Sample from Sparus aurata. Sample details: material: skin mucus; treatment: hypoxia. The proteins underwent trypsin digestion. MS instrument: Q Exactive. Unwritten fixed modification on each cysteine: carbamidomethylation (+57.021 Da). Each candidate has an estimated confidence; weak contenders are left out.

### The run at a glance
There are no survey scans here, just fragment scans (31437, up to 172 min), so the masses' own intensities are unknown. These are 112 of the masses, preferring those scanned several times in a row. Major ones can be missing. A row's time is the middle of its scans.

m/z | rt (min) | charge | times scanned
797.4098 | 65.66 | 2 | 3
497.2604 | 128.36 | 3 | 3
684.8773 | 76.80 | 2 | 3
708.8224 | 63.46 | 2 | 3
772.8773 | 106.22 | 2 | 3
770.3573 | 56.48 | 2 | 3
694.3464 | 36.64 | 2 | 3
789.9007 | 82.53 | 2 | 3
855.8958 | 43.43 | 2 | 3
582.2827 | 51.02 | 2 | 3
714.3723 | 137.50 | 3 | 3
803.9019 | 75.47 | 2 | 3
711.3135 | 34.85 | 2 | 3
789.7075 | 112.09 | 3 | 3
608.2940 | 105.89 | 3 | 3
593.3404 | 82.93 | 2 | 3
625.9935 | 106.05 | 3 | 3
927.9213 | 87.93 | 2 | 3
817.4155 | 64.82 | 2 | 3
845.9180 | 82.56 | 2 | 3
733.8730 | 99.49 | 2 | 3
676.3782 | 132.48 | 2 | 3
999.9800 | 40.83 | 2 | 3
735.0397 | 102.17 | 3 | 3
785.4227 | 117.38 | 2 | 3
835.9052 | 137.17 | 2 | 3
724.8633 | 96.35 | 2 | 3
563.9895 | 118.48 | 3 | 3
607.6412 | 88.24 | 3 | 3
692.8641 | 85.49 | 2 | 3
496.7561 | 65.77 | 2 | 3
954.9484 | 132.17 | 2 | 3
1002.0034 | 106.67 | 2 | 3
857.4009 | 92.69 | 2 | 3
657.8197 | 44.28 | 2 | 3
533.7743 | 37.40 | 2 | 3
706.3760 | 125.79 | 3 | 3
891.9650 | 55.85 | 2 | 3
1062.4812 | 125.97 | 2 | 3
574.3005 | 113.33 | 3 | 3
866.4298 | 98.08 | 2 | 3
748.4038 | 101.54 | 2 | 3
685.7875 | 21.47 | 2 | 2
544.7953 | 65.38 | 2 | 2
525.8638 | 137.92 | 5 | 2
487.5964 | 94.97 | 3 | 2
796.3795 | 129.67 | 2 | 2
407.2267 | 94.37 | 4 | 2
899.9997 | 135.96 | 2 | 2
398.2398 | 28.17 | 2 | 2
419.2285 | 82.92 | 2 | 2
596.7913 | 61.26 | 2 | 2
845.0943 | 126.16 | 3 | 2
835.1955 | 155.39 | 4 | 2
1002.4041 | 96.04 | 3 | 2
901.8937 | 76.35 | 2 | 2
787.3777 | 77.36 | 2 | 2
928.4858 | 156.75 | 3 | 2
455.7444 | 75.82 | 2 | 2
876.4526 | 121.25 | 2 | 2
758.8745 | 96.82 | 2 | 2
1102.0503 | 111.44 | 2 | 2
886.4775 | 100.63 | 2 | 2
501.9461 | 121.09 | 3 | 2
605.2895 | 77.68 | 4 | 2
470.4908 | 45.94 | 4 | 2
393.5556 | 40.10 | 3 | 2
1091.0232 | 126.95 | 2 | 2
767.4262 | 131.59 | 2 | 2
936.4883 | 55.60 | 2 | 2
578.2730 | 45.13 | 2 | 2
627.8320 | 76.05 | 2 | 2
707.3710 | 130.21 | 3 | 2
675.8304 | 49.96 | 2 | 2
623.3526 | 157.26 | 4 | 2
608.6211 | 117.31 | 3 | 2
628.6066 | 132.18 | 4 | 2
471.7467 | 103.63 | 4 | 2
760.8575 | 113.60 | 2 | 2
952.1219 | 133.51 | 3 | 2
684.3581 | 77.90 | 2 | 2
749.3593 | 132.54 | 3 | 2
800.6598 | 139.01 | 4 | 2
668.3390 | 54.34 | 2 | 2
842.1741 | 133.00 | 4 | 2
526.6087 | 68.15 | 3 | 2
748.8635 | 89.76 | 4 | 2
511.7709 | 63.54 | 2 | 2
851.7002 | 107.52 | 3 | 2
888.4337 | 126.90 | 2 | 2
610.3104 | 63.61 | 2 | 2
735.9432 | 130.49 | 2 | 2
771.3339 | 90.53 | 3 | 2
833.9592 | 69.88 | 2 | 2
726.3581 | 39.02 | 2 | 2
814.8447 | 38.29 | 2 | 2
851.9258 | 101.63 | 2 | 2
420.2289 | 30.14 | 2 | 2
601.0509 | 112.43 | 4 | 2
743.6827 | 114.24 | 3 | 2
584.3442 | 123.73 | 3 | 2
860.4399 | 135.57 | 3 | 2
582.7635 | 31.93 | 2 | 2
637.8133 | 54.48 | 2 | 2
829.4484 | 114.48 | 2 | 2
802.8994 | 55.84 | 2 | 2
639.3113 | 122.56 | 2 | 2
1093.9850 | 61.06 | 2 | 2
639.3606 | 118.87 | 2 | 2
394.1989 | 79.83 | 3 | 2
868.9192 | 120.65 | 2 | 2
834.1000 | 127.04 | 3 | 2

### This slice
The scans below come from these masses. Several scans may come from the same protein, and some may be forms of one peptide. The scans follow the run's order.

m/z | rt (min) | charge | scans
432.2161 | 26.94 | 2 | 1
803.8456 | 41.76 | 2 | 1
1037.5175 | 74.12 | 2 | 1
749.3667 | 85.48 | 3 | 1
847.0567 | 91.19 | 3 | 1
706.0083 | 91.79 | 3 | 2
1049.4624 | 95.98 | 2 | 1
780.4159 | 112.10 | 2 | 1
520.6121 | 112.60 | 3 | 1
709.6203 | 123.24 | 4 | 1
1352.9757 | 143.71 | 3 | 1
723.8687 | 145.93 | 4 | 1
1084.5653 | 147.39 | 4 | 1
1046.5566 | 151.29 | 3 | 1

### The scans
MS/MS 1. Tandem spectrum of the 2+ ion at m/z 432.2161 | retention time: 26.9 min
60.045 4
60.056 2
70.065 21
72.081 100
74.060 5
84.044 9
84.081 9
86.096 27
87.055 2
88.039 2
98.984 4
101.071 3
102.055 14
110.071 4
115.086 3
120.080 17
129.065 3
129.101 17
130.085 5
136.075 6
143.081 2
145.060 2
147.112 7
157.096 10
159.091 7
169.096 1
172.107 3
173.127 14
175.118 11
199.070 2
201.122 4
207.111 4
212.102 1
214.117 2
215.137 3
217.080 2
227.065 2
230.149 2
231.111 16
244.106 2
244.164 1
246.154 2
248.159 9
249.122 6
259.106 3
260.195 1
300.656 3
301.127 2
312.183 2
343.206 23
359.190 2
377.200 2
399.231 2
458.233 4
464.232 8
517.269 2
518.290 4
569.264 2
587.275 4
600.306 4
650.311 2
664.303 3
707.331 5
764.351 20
Marked peaks:
- 147.112: y1
- 248.159: y2
- 377.200: y3
- 464.232: y4
- 650.311: y5
- 707.331: y6
- 764.351: y7
- 157.096: b2
- 214.117: b3
- 130.085: y1-NH3
- 230.149: y2-H2O
- 359.190: y3-H2O
- 129.101: a2
- 199.070: internal SE-H2O
- 217.080: internal SE
- 244.106: internal GW
- 301.127: internal GGW
- 60.045: imm S
- 72.081: imm V
- 74.060: imm T
- 84.044: imm E-H2O
- 84.081: imm K-NH3
- 102.055: imm E
- 159.091: imm W
Matches:
1. VGGWSETK: 0.99
Protein: Cystatin-B (LOC115570103, A0A671W8Y5)

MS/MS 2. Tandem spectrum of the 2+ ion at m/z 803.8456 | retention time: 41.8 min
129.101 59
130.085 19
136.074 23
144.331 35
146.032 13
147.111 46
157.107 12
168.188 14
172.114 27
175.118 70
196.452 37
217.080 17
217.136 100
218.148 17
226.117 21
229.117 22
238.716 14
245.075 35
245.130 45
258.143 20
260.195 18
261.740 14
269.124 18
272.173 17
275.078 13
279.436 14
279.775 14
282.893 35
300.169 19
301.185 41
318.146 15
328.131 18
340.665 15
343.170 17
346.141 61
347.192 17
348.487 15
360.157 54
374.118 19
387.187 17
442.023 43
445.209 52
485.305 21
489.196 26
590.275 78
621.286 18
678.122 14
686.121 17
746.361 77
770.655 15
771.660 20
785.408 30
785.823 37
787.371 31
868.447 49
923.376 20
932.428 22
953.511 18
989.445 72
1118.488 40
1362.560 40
Marked peaks:
- 147.111: y1
- 218.148: y2
- 347.192: y3
- 590.275: y6
- 746.361: y8
- 932.428: y10
- 989.445: y11
- 1118.488: y12
- 1362.560: y14
- 245.130: b2
- 360.157: b3
- 489.196: b4
- 129.101: y1-H2O
- 130.085: y1-NH3
- 217.136: a2
- 374.118: internal DEE
Matches:
1. MLDEEGGEGVGGEEAK: 0.99
Protein: Eukaryotic translation initiation factor 2 subunit 2 (EIF2S2, A0A671VTR2)

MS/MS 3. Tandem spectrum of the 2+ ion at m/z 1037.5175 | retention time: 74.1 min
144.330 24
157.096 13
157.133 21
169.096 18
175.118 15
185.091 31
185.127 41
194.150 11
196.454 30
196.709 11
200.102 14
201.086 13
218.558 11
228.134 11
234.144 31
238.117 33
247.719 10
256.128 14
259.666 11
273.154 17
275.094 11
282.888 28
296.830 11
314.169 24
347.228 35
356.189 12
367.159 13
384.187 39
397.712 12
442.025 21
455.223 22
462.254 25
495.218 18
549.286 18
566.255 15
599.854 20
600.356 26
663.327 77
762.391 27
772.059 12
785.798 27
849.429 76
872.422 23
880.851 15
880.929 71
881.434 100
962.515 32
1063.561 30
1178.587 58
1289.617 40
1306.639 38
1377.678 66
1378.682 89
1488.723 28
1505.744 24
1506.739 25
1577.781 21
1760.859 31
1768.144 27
Marked peaks:
- 234.144: y2
- 347.228: y3
- 462.254: y4
- 549.286: y5
- 663.327: y6
- 762.391: y7
- 849.429: y8
- 962.515: y9
- 1063.561: y10
- 1178.587: y11
- 1306.639: y12
- 1377.678: y13
- 1505.744: y14
- 1760.859: y17
- 880.929: y17²⁺
- 185.127: b2
- 314.169: b3
- 1289.617: y12-NH3
- 1488.723: y14-NH3
- 872.422: y17-NH3²⁺
- 157.133: a2
- 157.096: internal PS-CO
- 185.091: internal PS
- 200.102: internal AQ
- 201.086: internal AE
- 238.117: internal PSA-H2O
- 256.128: internal PSA
- 384.187: internal PSAQ
- 455.223: internal PSAQA
- 881.434: y17²⁺ iso1
- 1378.682: y13 iso1
- 1506.739: y14 iso1
Matches:
1. IAEPSAQAQDTLSVNSDLSK: 0.99
Protein: Uncharacterized LOC115573344 (apol1, A0A671WG68)

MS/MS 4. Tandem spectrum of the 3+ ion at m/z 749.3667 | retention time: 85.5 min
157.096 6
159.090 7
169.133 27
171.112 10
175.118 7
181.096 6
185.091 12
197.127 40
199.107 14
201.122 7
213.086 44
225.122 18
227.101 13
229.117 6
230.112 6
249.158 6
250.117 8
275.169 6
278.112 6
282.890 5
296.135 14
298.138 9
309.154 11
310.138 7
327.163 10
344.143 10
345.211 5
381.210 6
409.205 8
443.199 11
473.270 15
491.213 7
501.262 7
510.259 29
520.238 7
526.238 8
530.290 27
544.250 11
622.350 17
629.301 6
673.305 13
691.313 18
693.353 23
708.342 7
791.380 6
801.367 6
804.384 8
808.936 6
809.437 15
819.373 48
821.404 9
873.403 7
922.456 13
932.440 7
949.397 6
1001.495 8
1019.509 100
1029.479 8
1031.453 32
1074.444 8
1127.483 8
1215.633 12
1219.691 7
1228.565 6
Marked peaks:
- 275.169: y2
- 473.270: y4
- 530.290: y5
- 693.353: y6
- 821.404: y7
- 922.456: y8
- 1019.509: y9
- 510.259: y9²⁺
- 1215.633: y11
- 296.135: b3
- 443.199: b4
- 544.250: b5
- 691.313: b6
- 819.373: b7
- 1031.453: b9
- 804.384: y7-NH3
- 1001.495: y9-H2O
- 526.238: b5-H2O
- 673.305: b6-H2O
- 801.367: b7-H2O
- 791.380: a7
- 169.133: internal PV-CO
- 171.112: internal PT-CO
- 181.096: internal PT-H2O
- 185.091: internal PD-CO
- 197.127: internal PV
- 199.107: internal PT
- 213.086: internal PD
- 230.112: internal TQ
- 309.154: internal PTQ-H2O
- 310.138: internal PDP
- 327.163: internal PTQ
- 409.205: internal PDPV
Matches:
1. ASHFTFQPDPVPTQYGPTQK: 0.99
Protein: 2-oxoisovalerate dehydrogenase subunit beta, mitochondrial (BCKDHB, A0A671WER6)

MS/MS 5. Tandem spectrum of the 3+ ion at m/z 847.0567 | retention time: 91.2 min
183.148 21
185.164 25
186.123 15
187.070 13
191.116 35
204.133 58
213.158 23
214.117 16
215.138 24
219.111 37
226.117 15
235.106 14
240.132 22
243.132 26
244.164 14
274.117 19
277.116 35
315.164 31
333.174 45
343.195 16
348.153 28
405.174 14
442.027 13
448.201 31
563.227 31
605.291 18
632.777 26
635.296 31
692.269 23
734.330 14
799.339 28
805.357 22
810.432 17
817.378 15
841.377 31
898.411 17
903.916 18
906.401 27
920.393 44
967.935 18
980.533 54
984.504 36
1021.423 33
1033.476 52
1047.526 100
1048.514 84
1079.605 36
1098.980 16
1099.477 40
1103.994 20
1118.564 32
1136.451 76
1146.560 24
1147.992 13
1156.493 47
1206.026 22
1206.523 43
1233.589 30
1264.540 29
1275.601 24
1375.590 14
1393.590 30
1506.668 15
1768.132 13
Marked peaks:
- 204.133: y2
- 333.174: y3
- 448.201: y4
- 563.227: y5
- 692.269: y6
- 805.357: y7
- 906.401: y8
- 1021.423: y9
- 1136.451: y10
- 1264.540: y11
- 632.777: y11²⁺
- 1393.590: y12
- 1506.668: y13
- 967.935: y17²⁺
- 1098.980: y19²⁺
- 1156.493: y20²⁺
- 1206.026: y21²⁺
- 343.195: b3
- 605.291: b5
- 734.330: b6
- 920.393: b8
- 1033.476: b9
- 1146.560: b10
- 1275.601: b11
- 817.378: b14²⁺
- 1103.994: b19²⁺
- 186.123: y2-H2O
- 315.164: y3-H2O
- 1375.590: y12-H2O
- 1118.564: a10
- 841.377: precursor-NH3³⁺
- 187.070: internal EG
- 215.138: internal TL
- 243.132: internal EL
- 1099.477: y19²⁺ iso1
- 1206.523: y21²⁺ iso1
Matches:
1. KVDFDEGELLEKDDTLEDDEGK: 0.99
Protein: Eukaryotic translation initiation factor 2 subunit 2 (EIF2S2, A0A671VTR2)

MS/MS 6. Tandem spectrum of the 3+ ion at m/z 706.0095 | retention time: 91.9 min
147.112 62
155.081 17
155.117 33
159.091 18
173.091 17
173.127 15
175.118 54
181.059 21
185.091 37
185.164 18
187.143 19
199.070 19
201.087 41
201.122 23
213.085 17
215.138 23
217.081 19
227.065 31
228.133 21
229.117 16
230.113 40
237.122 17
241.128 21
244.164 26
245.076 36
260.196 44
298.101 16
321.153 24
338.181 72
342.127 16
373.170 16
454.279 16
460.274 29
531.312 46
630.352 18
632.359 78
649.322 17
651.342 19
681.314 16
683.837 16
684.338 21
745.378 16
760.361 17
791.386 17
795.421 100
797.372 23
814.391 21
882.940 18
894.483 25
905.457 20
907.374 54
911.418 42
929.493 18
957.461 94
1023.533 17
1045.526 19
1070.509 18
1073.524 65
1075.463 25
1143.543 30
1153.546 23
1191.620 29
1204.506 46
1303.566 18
Marked peaks:
- 147.112: y1
- 260.196: y2
- 460.274: y4
- 531.312: y5
- 632.359: y6
- 795.421: y7
- 894.483: y8
- 1023.533: y9
- 1191.620: y11
- 245.076: b2
- 227.065: b2-H2O
- 298.101: b3-H2O
- 907.374: b8-H2O
- 1075.463: b10-H2O
- 1204.506: b11-H2O
- 1303.566: b12-H2O
- 217.081: a2
- 373.170: internal TAAE
Matches:
1. EDAEELHTPAEVYTAAELK: 0.99
Protein: Proteasome assembly chaperone 2 (PSMG2, A0A671TPV9)

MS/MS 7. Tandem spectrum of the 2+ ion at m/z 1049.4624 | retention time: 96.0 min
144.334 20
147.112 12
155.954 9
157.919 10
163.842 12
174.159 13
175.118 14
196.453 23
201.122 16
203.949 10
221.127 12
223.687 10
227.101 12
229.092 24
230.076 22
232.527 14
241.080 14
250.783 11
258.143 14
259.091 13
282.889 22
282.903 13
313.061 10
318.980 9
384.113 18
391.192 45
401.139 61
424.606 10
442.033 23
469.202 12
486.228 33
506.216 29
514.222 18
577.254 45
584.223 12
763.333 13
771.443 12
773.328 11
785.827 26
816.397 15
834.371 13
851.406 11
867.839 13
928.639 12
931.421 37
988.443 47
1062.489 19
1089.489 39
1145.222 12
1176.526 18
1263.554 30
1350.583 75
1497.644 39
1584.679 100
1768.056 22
Marked peaks:
- 175.118: y1
- 391.192: y3
- 506.216: y4
- 577.254: y5
- 763.333: y6
- 834.371: y7
- 931.421: y8
- 988.443: y9
- 1089.489: y10
- 1176.526: y11
- 1263.554: y12
- 1350.583: y13
- 1497.644: y14
- 1584.679: y15
- 229.092: b2
- 401.139: b4
- 514.222: b5
- 384.113: b4-NH3
- 584.223: b6-NH3
- 486.228: a5
- 201.122: internal IS
- 230.076: internal ND
- 258.143: internal GIS
Matches:
1. NNDGISFSSSTGPAWADSER: 0.99
Protein: Eukaryotic translation initiation factor 2 subunit 2 (EIF2S2, A0A671VTR2)

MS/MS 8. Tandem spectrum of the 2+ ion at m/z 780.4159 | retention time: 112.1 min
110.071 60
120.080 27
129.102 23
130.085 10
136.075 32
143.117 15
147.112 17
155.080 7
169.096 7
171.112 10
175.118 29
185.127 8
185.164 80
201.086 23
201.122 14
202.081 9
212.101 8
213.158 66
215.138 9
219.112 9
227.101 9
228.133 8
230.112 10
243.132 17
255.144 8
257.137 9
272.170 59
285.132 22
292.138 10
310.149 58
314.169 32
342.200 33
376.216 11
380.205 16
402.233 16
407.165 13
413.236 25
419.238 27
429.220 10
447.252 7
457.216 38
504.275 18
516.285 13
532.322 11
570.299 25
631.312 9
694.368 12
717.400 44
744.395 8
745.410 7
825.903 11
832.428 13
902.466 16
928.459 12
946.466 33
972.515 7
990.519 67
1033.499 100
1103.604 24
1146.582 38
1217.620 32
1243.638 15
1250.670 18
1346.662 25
Marked peaks:
- 147.112: y1
- 376.216: y3
- 447.252: y4
- 504.275: y5
- 990.519: y9
- 1103.604: y10
- 1250.670: y11
- 694.368: y12²⁺
- 310.149: b3
- 457.216: b4
- 570.299: b5
- 129.102: y1-H2O
- 130.085: y1-NH3
- 972.515: y9-H2O
- 155.080: b2-H2O
- 292.138: b3-H2O
- 429.220: a4
- 212.101: internal GAT-H2O
- 230.112: internal GAT
- 110.071: imm H
- 120.080: imm F
Matches:
1. TAHFLPEFLGATQK: 0.99
Protein: Leukocyte elastase inhibitor (SERPINB1, A0A671VW89)
Probably co-isolated: VLEALSNDGQLFPR (2+), giving y1 175.118, b2 213.158, y2 272.170, b3 342.200, b4 413.236, y3 419.238, y4 532.322, y6 717.400, y7 832.428, y8 946.466, y9 1033.499, y10 1146.582, y11 1217.620, y12 1346.662

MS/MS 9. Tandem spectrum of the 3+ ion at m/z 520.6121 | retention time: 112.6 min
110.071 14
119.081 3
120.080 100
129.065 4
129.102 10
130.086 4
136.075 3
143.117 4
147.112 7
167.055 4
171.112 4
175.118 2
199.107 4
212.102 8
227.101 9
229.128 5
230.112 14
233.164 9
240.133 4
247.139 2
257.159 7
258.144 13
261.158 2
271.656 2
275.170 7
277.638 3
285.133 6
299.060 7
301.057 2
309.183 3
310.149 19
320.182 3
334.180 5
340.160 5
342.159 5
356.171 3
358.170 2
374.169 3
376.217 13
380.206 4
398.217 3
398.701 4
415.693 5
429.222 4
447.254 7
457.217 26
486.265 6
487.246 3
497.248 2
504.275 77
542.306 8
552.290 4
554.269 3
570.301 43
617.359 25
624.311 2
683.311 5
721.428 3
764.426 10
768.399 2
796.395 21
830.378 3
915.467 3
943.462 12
Same neutral mass as scan 8, at another charge and at about the same time. The peaks in common include that scan's b3, b4, b5, y1, y3, y4 and y5.
Marked peaks:
- 147.112: y1
- 275.170: y2
- 376.217: y3
- 447.254: y4
- 504.275: y5
- 617.359: y6
- 309.183: y6²⁺
- 764.426: y7
- 310.149: b3
- 457.217: b4
- 570.301: b5
- 334.180: b6²⁺
- 796.395: b7
- 398.701: b7²⁺
- 943.462: b8
- 129.102: y1-H2O
- 130.086: y1-NH3
- 257.159: y2-H2O
- 258.144: y2-NH3
- 486.265: y5-H2O
- 487.246: y5-NH3
- 552.290: b5-H2O
- 429.222: a4
- 542.306: a5
- 768.399: a7
- 915.467: a8
- 129.065: internal GA
- 143.117: internal LG-CO
- 171.112: internal LG
- 199.107: internal PE-CO
- 212.102: internal TQ-H2O
- 227.101: internal PE
- 230.112: internal TQ
- 233.164: internal FL-CO
- 261.158: internal FL
- 285.133: internal HF
- 356.171: internal AHF
- 358.170: internal GATQ
- 374.169: internal PEF
- 398.217: internal HFL
- 110.071: imm H
- 120.080: imm F
Matches:
1. TAHFLPEFLGATQK: 0.99
Protein: Leukocyte elastase inhibitor (SERPINB1, A0A671VW89)

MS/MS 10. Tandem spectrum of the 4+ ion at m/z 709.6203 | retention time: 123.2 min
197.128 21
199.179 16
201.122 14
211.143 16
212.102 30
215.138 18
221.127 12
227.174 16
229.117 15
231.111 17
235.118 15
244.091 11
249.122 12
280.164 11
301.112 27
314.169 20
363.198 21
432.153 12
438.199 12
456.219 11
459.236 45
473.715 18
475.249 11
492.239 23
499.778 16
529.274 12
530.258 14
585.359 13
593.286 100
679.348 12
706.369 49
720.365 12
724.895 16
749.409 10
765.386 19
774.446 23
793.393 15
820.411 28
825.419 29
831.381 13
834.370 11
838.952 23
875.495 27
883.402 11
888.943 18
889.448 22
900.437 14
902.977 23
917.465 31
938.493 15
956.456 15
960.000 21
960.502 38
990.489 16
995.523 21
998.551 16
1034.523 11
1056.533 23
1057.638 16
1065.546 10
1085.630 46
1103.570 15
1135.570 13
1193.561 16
Marked peaks:
- 363.198: y3
- 492.239: y4
- 593.286: y5
- 706.369: y6
- 820.411: y7
- 917.465: y8
- 459.236: y8²⁺
- 229.117: b2
- 774.446: b6
- 875.495: b7
- 1085.630: b9
- 724.895: b12²⁺
- 838.952: b14²⁺
- 902.977: b15²⁺
- 960.000: b16²⁺
- 1065.546: b18²⁺
- 900.437: y8-NH3
- 1056.533: b18-H2O²⁺
- 201.122: a2
- 1057.638: a9
- 197.128: internal LT-H2O
- 199.179: internal LL-CO
- 211.143: internal PL
- 212.102: internal NP
- 215.138: internal LT
- 227.174: internal LL
- 235.118: internal PH
- 244.091: internal DQ
- 960.502: b16²⁺ iso1
Matches:
1. LDRYLLTPLPHELDQNPNITESTR: 0.99
Protein: Chloride intracellular channel protein 2 (CLIC3, A0A671W8S0)

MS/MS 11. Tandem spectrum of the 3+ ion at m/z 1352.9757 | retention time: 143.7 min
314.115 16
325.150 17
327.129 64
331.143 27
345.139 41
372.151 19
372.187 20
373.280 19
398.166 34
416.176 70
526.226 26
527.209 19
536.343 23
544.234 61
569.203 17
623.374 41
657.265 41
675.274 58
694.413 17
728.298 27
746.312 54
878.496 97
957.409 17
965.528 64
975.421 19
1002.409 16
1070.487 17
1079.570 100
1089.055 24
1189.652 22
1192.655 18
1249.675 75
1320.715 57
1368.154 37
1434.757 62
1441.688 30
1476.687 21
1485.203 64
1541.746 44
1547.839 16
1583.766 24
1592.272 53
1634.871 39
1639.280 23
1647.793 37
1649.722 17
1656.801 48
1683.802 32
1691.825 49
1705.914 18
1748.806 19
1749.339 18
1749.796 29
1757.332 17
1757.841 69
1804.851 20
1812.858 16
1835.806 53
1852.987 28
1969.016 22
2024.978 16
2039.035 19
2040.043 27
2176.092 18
Marked peaks:
- 373.280: y3
- 536.343: y4
- 623.374: y5
- 694.413: y6
- 878.496: y8
- 965.528: y9
- 1079.570: y10
- 1192.655: y11
- 1249.675: y12
- 1320.715: y13
- 1434.757: y14
- 1547.839: y15
- 1634.871: y16
- 1705.914: y17
- 1852.987: y18
- 2039.035: y20
- 2176.092: y21
- 1368.154: y27²⁺
- 1441.688: y28²⁺
- 1485.203: y29²⁺
- 1541.746: y30²⁺
- 1592.272: y31²⁺
- 1691.825: y33²⁺
- 1757.332: y34²⁺
- 345.139: b4
- 416.176: b5
- 544.234: b6
- 675.274: b7
- 746.312: b8
- 975.421: b10
- 1476.687: y29-NH3²⁺
- 1583.766: y31-NH3²⁺
- 1647.793: y32-NH3²⁺
- 1812.858: y35-NH3²⁺
- 327.129: b4-H2O
- 398.166: b5-H2O
- 526.226: b6-H2O
- 527.209: b6-NH3
- 657.265: b7-H2O
- 728.298: b8-H2O
- 957.409: b10-H2O
- 1070.487: b11-H2O
- 331.143: internal AQM
- 372.187: internal TAAQ
- 1757.841: y34²⁺ iso1
- 2040.043: y20 iso1
Matches:
1. GDTAAQMAQTLSFGCGEGVHADFASLNAGINSPSASYILK: 0.99
Protein: Leukocyte elastase inhibitor (SERPINB1, A0A671VW89)

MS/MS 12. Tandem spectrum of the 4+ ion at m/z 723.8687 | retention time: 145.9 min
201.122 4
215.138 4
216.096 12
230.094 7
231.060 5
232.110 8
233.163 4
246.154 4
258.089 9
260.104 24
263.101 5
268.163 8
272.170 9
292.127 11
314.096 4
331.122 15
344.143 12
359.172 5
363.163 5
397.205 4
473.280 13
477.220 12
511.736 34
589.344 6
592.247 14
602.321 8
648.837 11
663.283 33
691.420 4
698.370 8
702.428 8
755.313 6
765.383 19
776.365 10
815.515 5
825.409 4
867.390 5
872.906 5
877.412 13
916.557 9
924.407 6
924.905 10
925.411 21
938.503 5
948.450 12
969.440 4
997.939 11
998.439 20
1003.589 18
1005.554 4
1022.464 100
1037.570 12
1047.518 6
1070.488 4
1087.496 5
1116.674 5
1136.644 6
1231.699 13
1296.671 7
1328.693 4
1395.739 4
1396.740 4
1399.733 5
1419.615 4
Marked peaks:
- 473.280: y4
- 602.321: y5
- 765.383: y6
- 925.411: y7
- 1022.464: y8
- 511.736: y8²⁺
- 260.104: b2
- 359.172: b3
- 1296.671: b12
- 648.837: b12²⁺
- 1395.739: b13
- 698.370: b13²⁺
- 232.110: a2
- 363.163: internal YQA
- 1396.740: b13 iso1
Matches:
1. VCVGGPSYIHLLVYQALPCYEGQLR: 0.90
Protein: Cystatin-B (LOC115570103, A0A671W8Y5)

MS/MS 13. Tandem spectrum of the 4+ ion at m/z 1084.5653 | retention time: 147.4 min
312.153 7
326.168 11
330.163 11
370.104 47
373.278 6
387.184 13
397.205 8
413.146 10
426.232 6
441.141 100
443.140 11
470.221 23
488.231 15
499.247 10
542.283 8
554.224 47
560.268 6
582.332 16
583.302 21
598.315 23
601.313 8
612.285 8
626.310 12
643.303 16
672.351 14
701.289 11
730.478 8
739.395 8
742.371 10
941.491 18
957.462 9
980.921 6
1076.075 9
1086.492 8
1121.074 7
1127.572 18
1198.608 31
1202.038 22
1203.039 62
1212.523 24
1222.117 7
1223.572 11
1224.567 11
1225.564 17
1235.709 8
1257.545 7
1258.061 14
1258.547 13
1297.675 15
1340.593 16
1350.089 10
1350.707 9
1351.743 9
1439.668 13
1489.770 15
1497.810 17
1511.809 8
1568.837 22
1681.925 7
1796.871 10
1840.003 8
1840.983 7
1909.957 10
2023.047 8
Marked peaks:
- 542.283: y4
- 941.491: y8
- 1127.572: y9
- 1198.608: y10
- 1297.675: y11
- 1511.809: y13
- 1489.770: y27²⁺
- 499.247: b5
- 598.315: b6
Matches:
1. AAVEQVPVEAYTVPLSQAEILQEGSDVTLVAWGTQIHVMR: 0.60
Protein: 2-oxoisovalerate dehydrogenase subunit beta, mitochondrial (BCKDHB, A0A671WER6), if the peptide is right

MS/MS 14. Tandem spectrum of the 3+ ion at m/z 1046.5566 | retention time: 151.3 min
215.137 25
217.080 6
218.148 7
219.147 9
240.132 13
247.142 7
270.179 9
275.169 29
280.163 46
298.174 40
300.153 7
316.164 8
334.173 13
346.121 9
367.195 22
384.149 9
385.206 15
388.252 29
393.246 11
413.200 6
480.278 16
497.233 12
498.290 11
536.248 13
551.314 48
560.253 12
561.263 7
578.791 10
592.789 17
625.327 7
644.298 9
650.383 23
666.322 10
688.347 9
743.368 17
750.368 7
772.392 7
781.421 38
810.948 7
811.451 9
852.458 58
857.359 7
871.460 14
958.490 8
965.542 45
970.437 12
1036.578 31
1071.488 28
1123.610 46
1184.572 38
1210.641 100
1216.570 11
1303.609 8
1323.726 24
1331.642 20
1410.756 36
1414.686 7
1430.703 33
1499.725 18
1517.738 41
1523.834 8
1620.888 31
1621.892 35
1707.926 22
Marked peaks:
- 218.148: y2
- 275.169: y3
- 388.252: y4
- 551.314: y5
- 650.383: y6
- 781.421: y7
- 852.458: y8
- 965.542: y9
- 1036.578: y10
- 1123.610: y11
- 1210.641: y12
- 1323.726: y13
- 1410.756: y14
- 1523.834: y15
- 1620.888: y16
- 810.948: y16²⁺
- 1707.926: y17
- 215.137: b2
- 560.253: b5
- 688.347: b6
- 1071.488: b10
- 536.248: b10²⁺
- 1184.572: b11
- 592.789: b11²⁺
- 1331.642: b12
- 666.322: b12²⁺
- 1430.703: b13
- 1517.738: b14
- 413.200: b4-H2O
- 1499.725: b14-H2O
- 750.368: b14-H2O²⁺
- 217.080: internal SE
- 219.147: internal FV-CO
- 247.142: internal FV
- 280.163: internal SPL-H2O
- 298.174: internal SPL
- 316.164: internal LAM
- 334.173: internal FVS
- 346.121: internal SEE
- 384.149: internal PDGN
- 385.206: internal SPLS
- 497.233: internal PDGNI
- 498.290: internal PLSIS
- 644.298: internal PDGNIF
- 811.451: y16²⁺ iso1
- 1621.892: y16 iso1
Matches:
1. TLSEEKPDGNIFVSPLSISSALAMVYLGAK: 0.99
Protein: Leukocyte elastase inhibitor (SERPINB1, A0A671VW89)

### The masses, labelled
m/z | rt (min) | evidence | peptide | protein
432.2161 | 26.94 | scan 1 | VGGWSETK | Cystatin-B (A0A671W8Y5)
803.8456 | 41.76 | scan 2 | MLDEEGGEGVGGEEAK | EIF2S2
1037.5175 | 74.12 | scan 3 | IAEPSAQAQDTLSVNSDLSK | apol1
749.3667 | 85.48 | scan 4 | ASHFTFQPDPVPTQYGPTQK | BCKDHB
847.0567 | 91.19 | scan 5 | KVDFDEGELLEKDDTLEDDEGK | EIF2S2
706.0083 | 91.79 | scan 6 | EDAEELHTPAEVYTAAELK | PSMG2
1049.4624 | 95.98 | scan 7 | NNDGISFSSSTGPAWADSER | EIF2S2
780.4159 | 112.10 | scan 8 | TAHFLPEFLGATQK | SERPINB1
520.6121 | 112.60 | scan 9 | TAHFLPEFLGATQK | SERPINB1
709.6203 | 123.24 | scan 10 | LDRYLLTPLPHELDQNPNITESTR | CLIC3
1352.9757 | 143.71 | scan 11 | GDTAAQMAQTLSFGCGEGVHADFASLNAGINSPSASYILK | SERPINB1
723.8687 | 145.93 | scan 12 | VCVGGPSYIHLLVYQALPCYEGQLR | Cystatin-B (A0A671W8Y5)
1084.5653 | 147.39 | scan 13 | AAVEQVPVEAYTVPLSQAEILQEGSDVTLVAWGTQIHVMR (uncertain) | BCKDHB, if the peptide is right
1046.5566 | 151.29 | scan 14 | TLSEEKPDGNIFVSPLSISSALAMVYLGAK | SERPINB1

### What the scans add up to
- Scans 1 and 12: 2 peptides of Cystatin-B (LOC115570103, A0A671W8Y5). These scans cover residues 6-13 and 60-84 of its 103 residues.
- Scans 2, 5 and 7: 3 peptides of Eukaryotic translation initiation factor 2 subunit 2 (EIF2S2, A0A671VTR2). These scans cover residues 48-63 and 154-195 of its 356 residues.
- Scans 8, 9, 11 and 14: 3 peptides of Leukocyte elastase inhibitor (SERPINB1, A0A671VW89). These scans cover residues 75-144 and 154-167 of its 437 residues.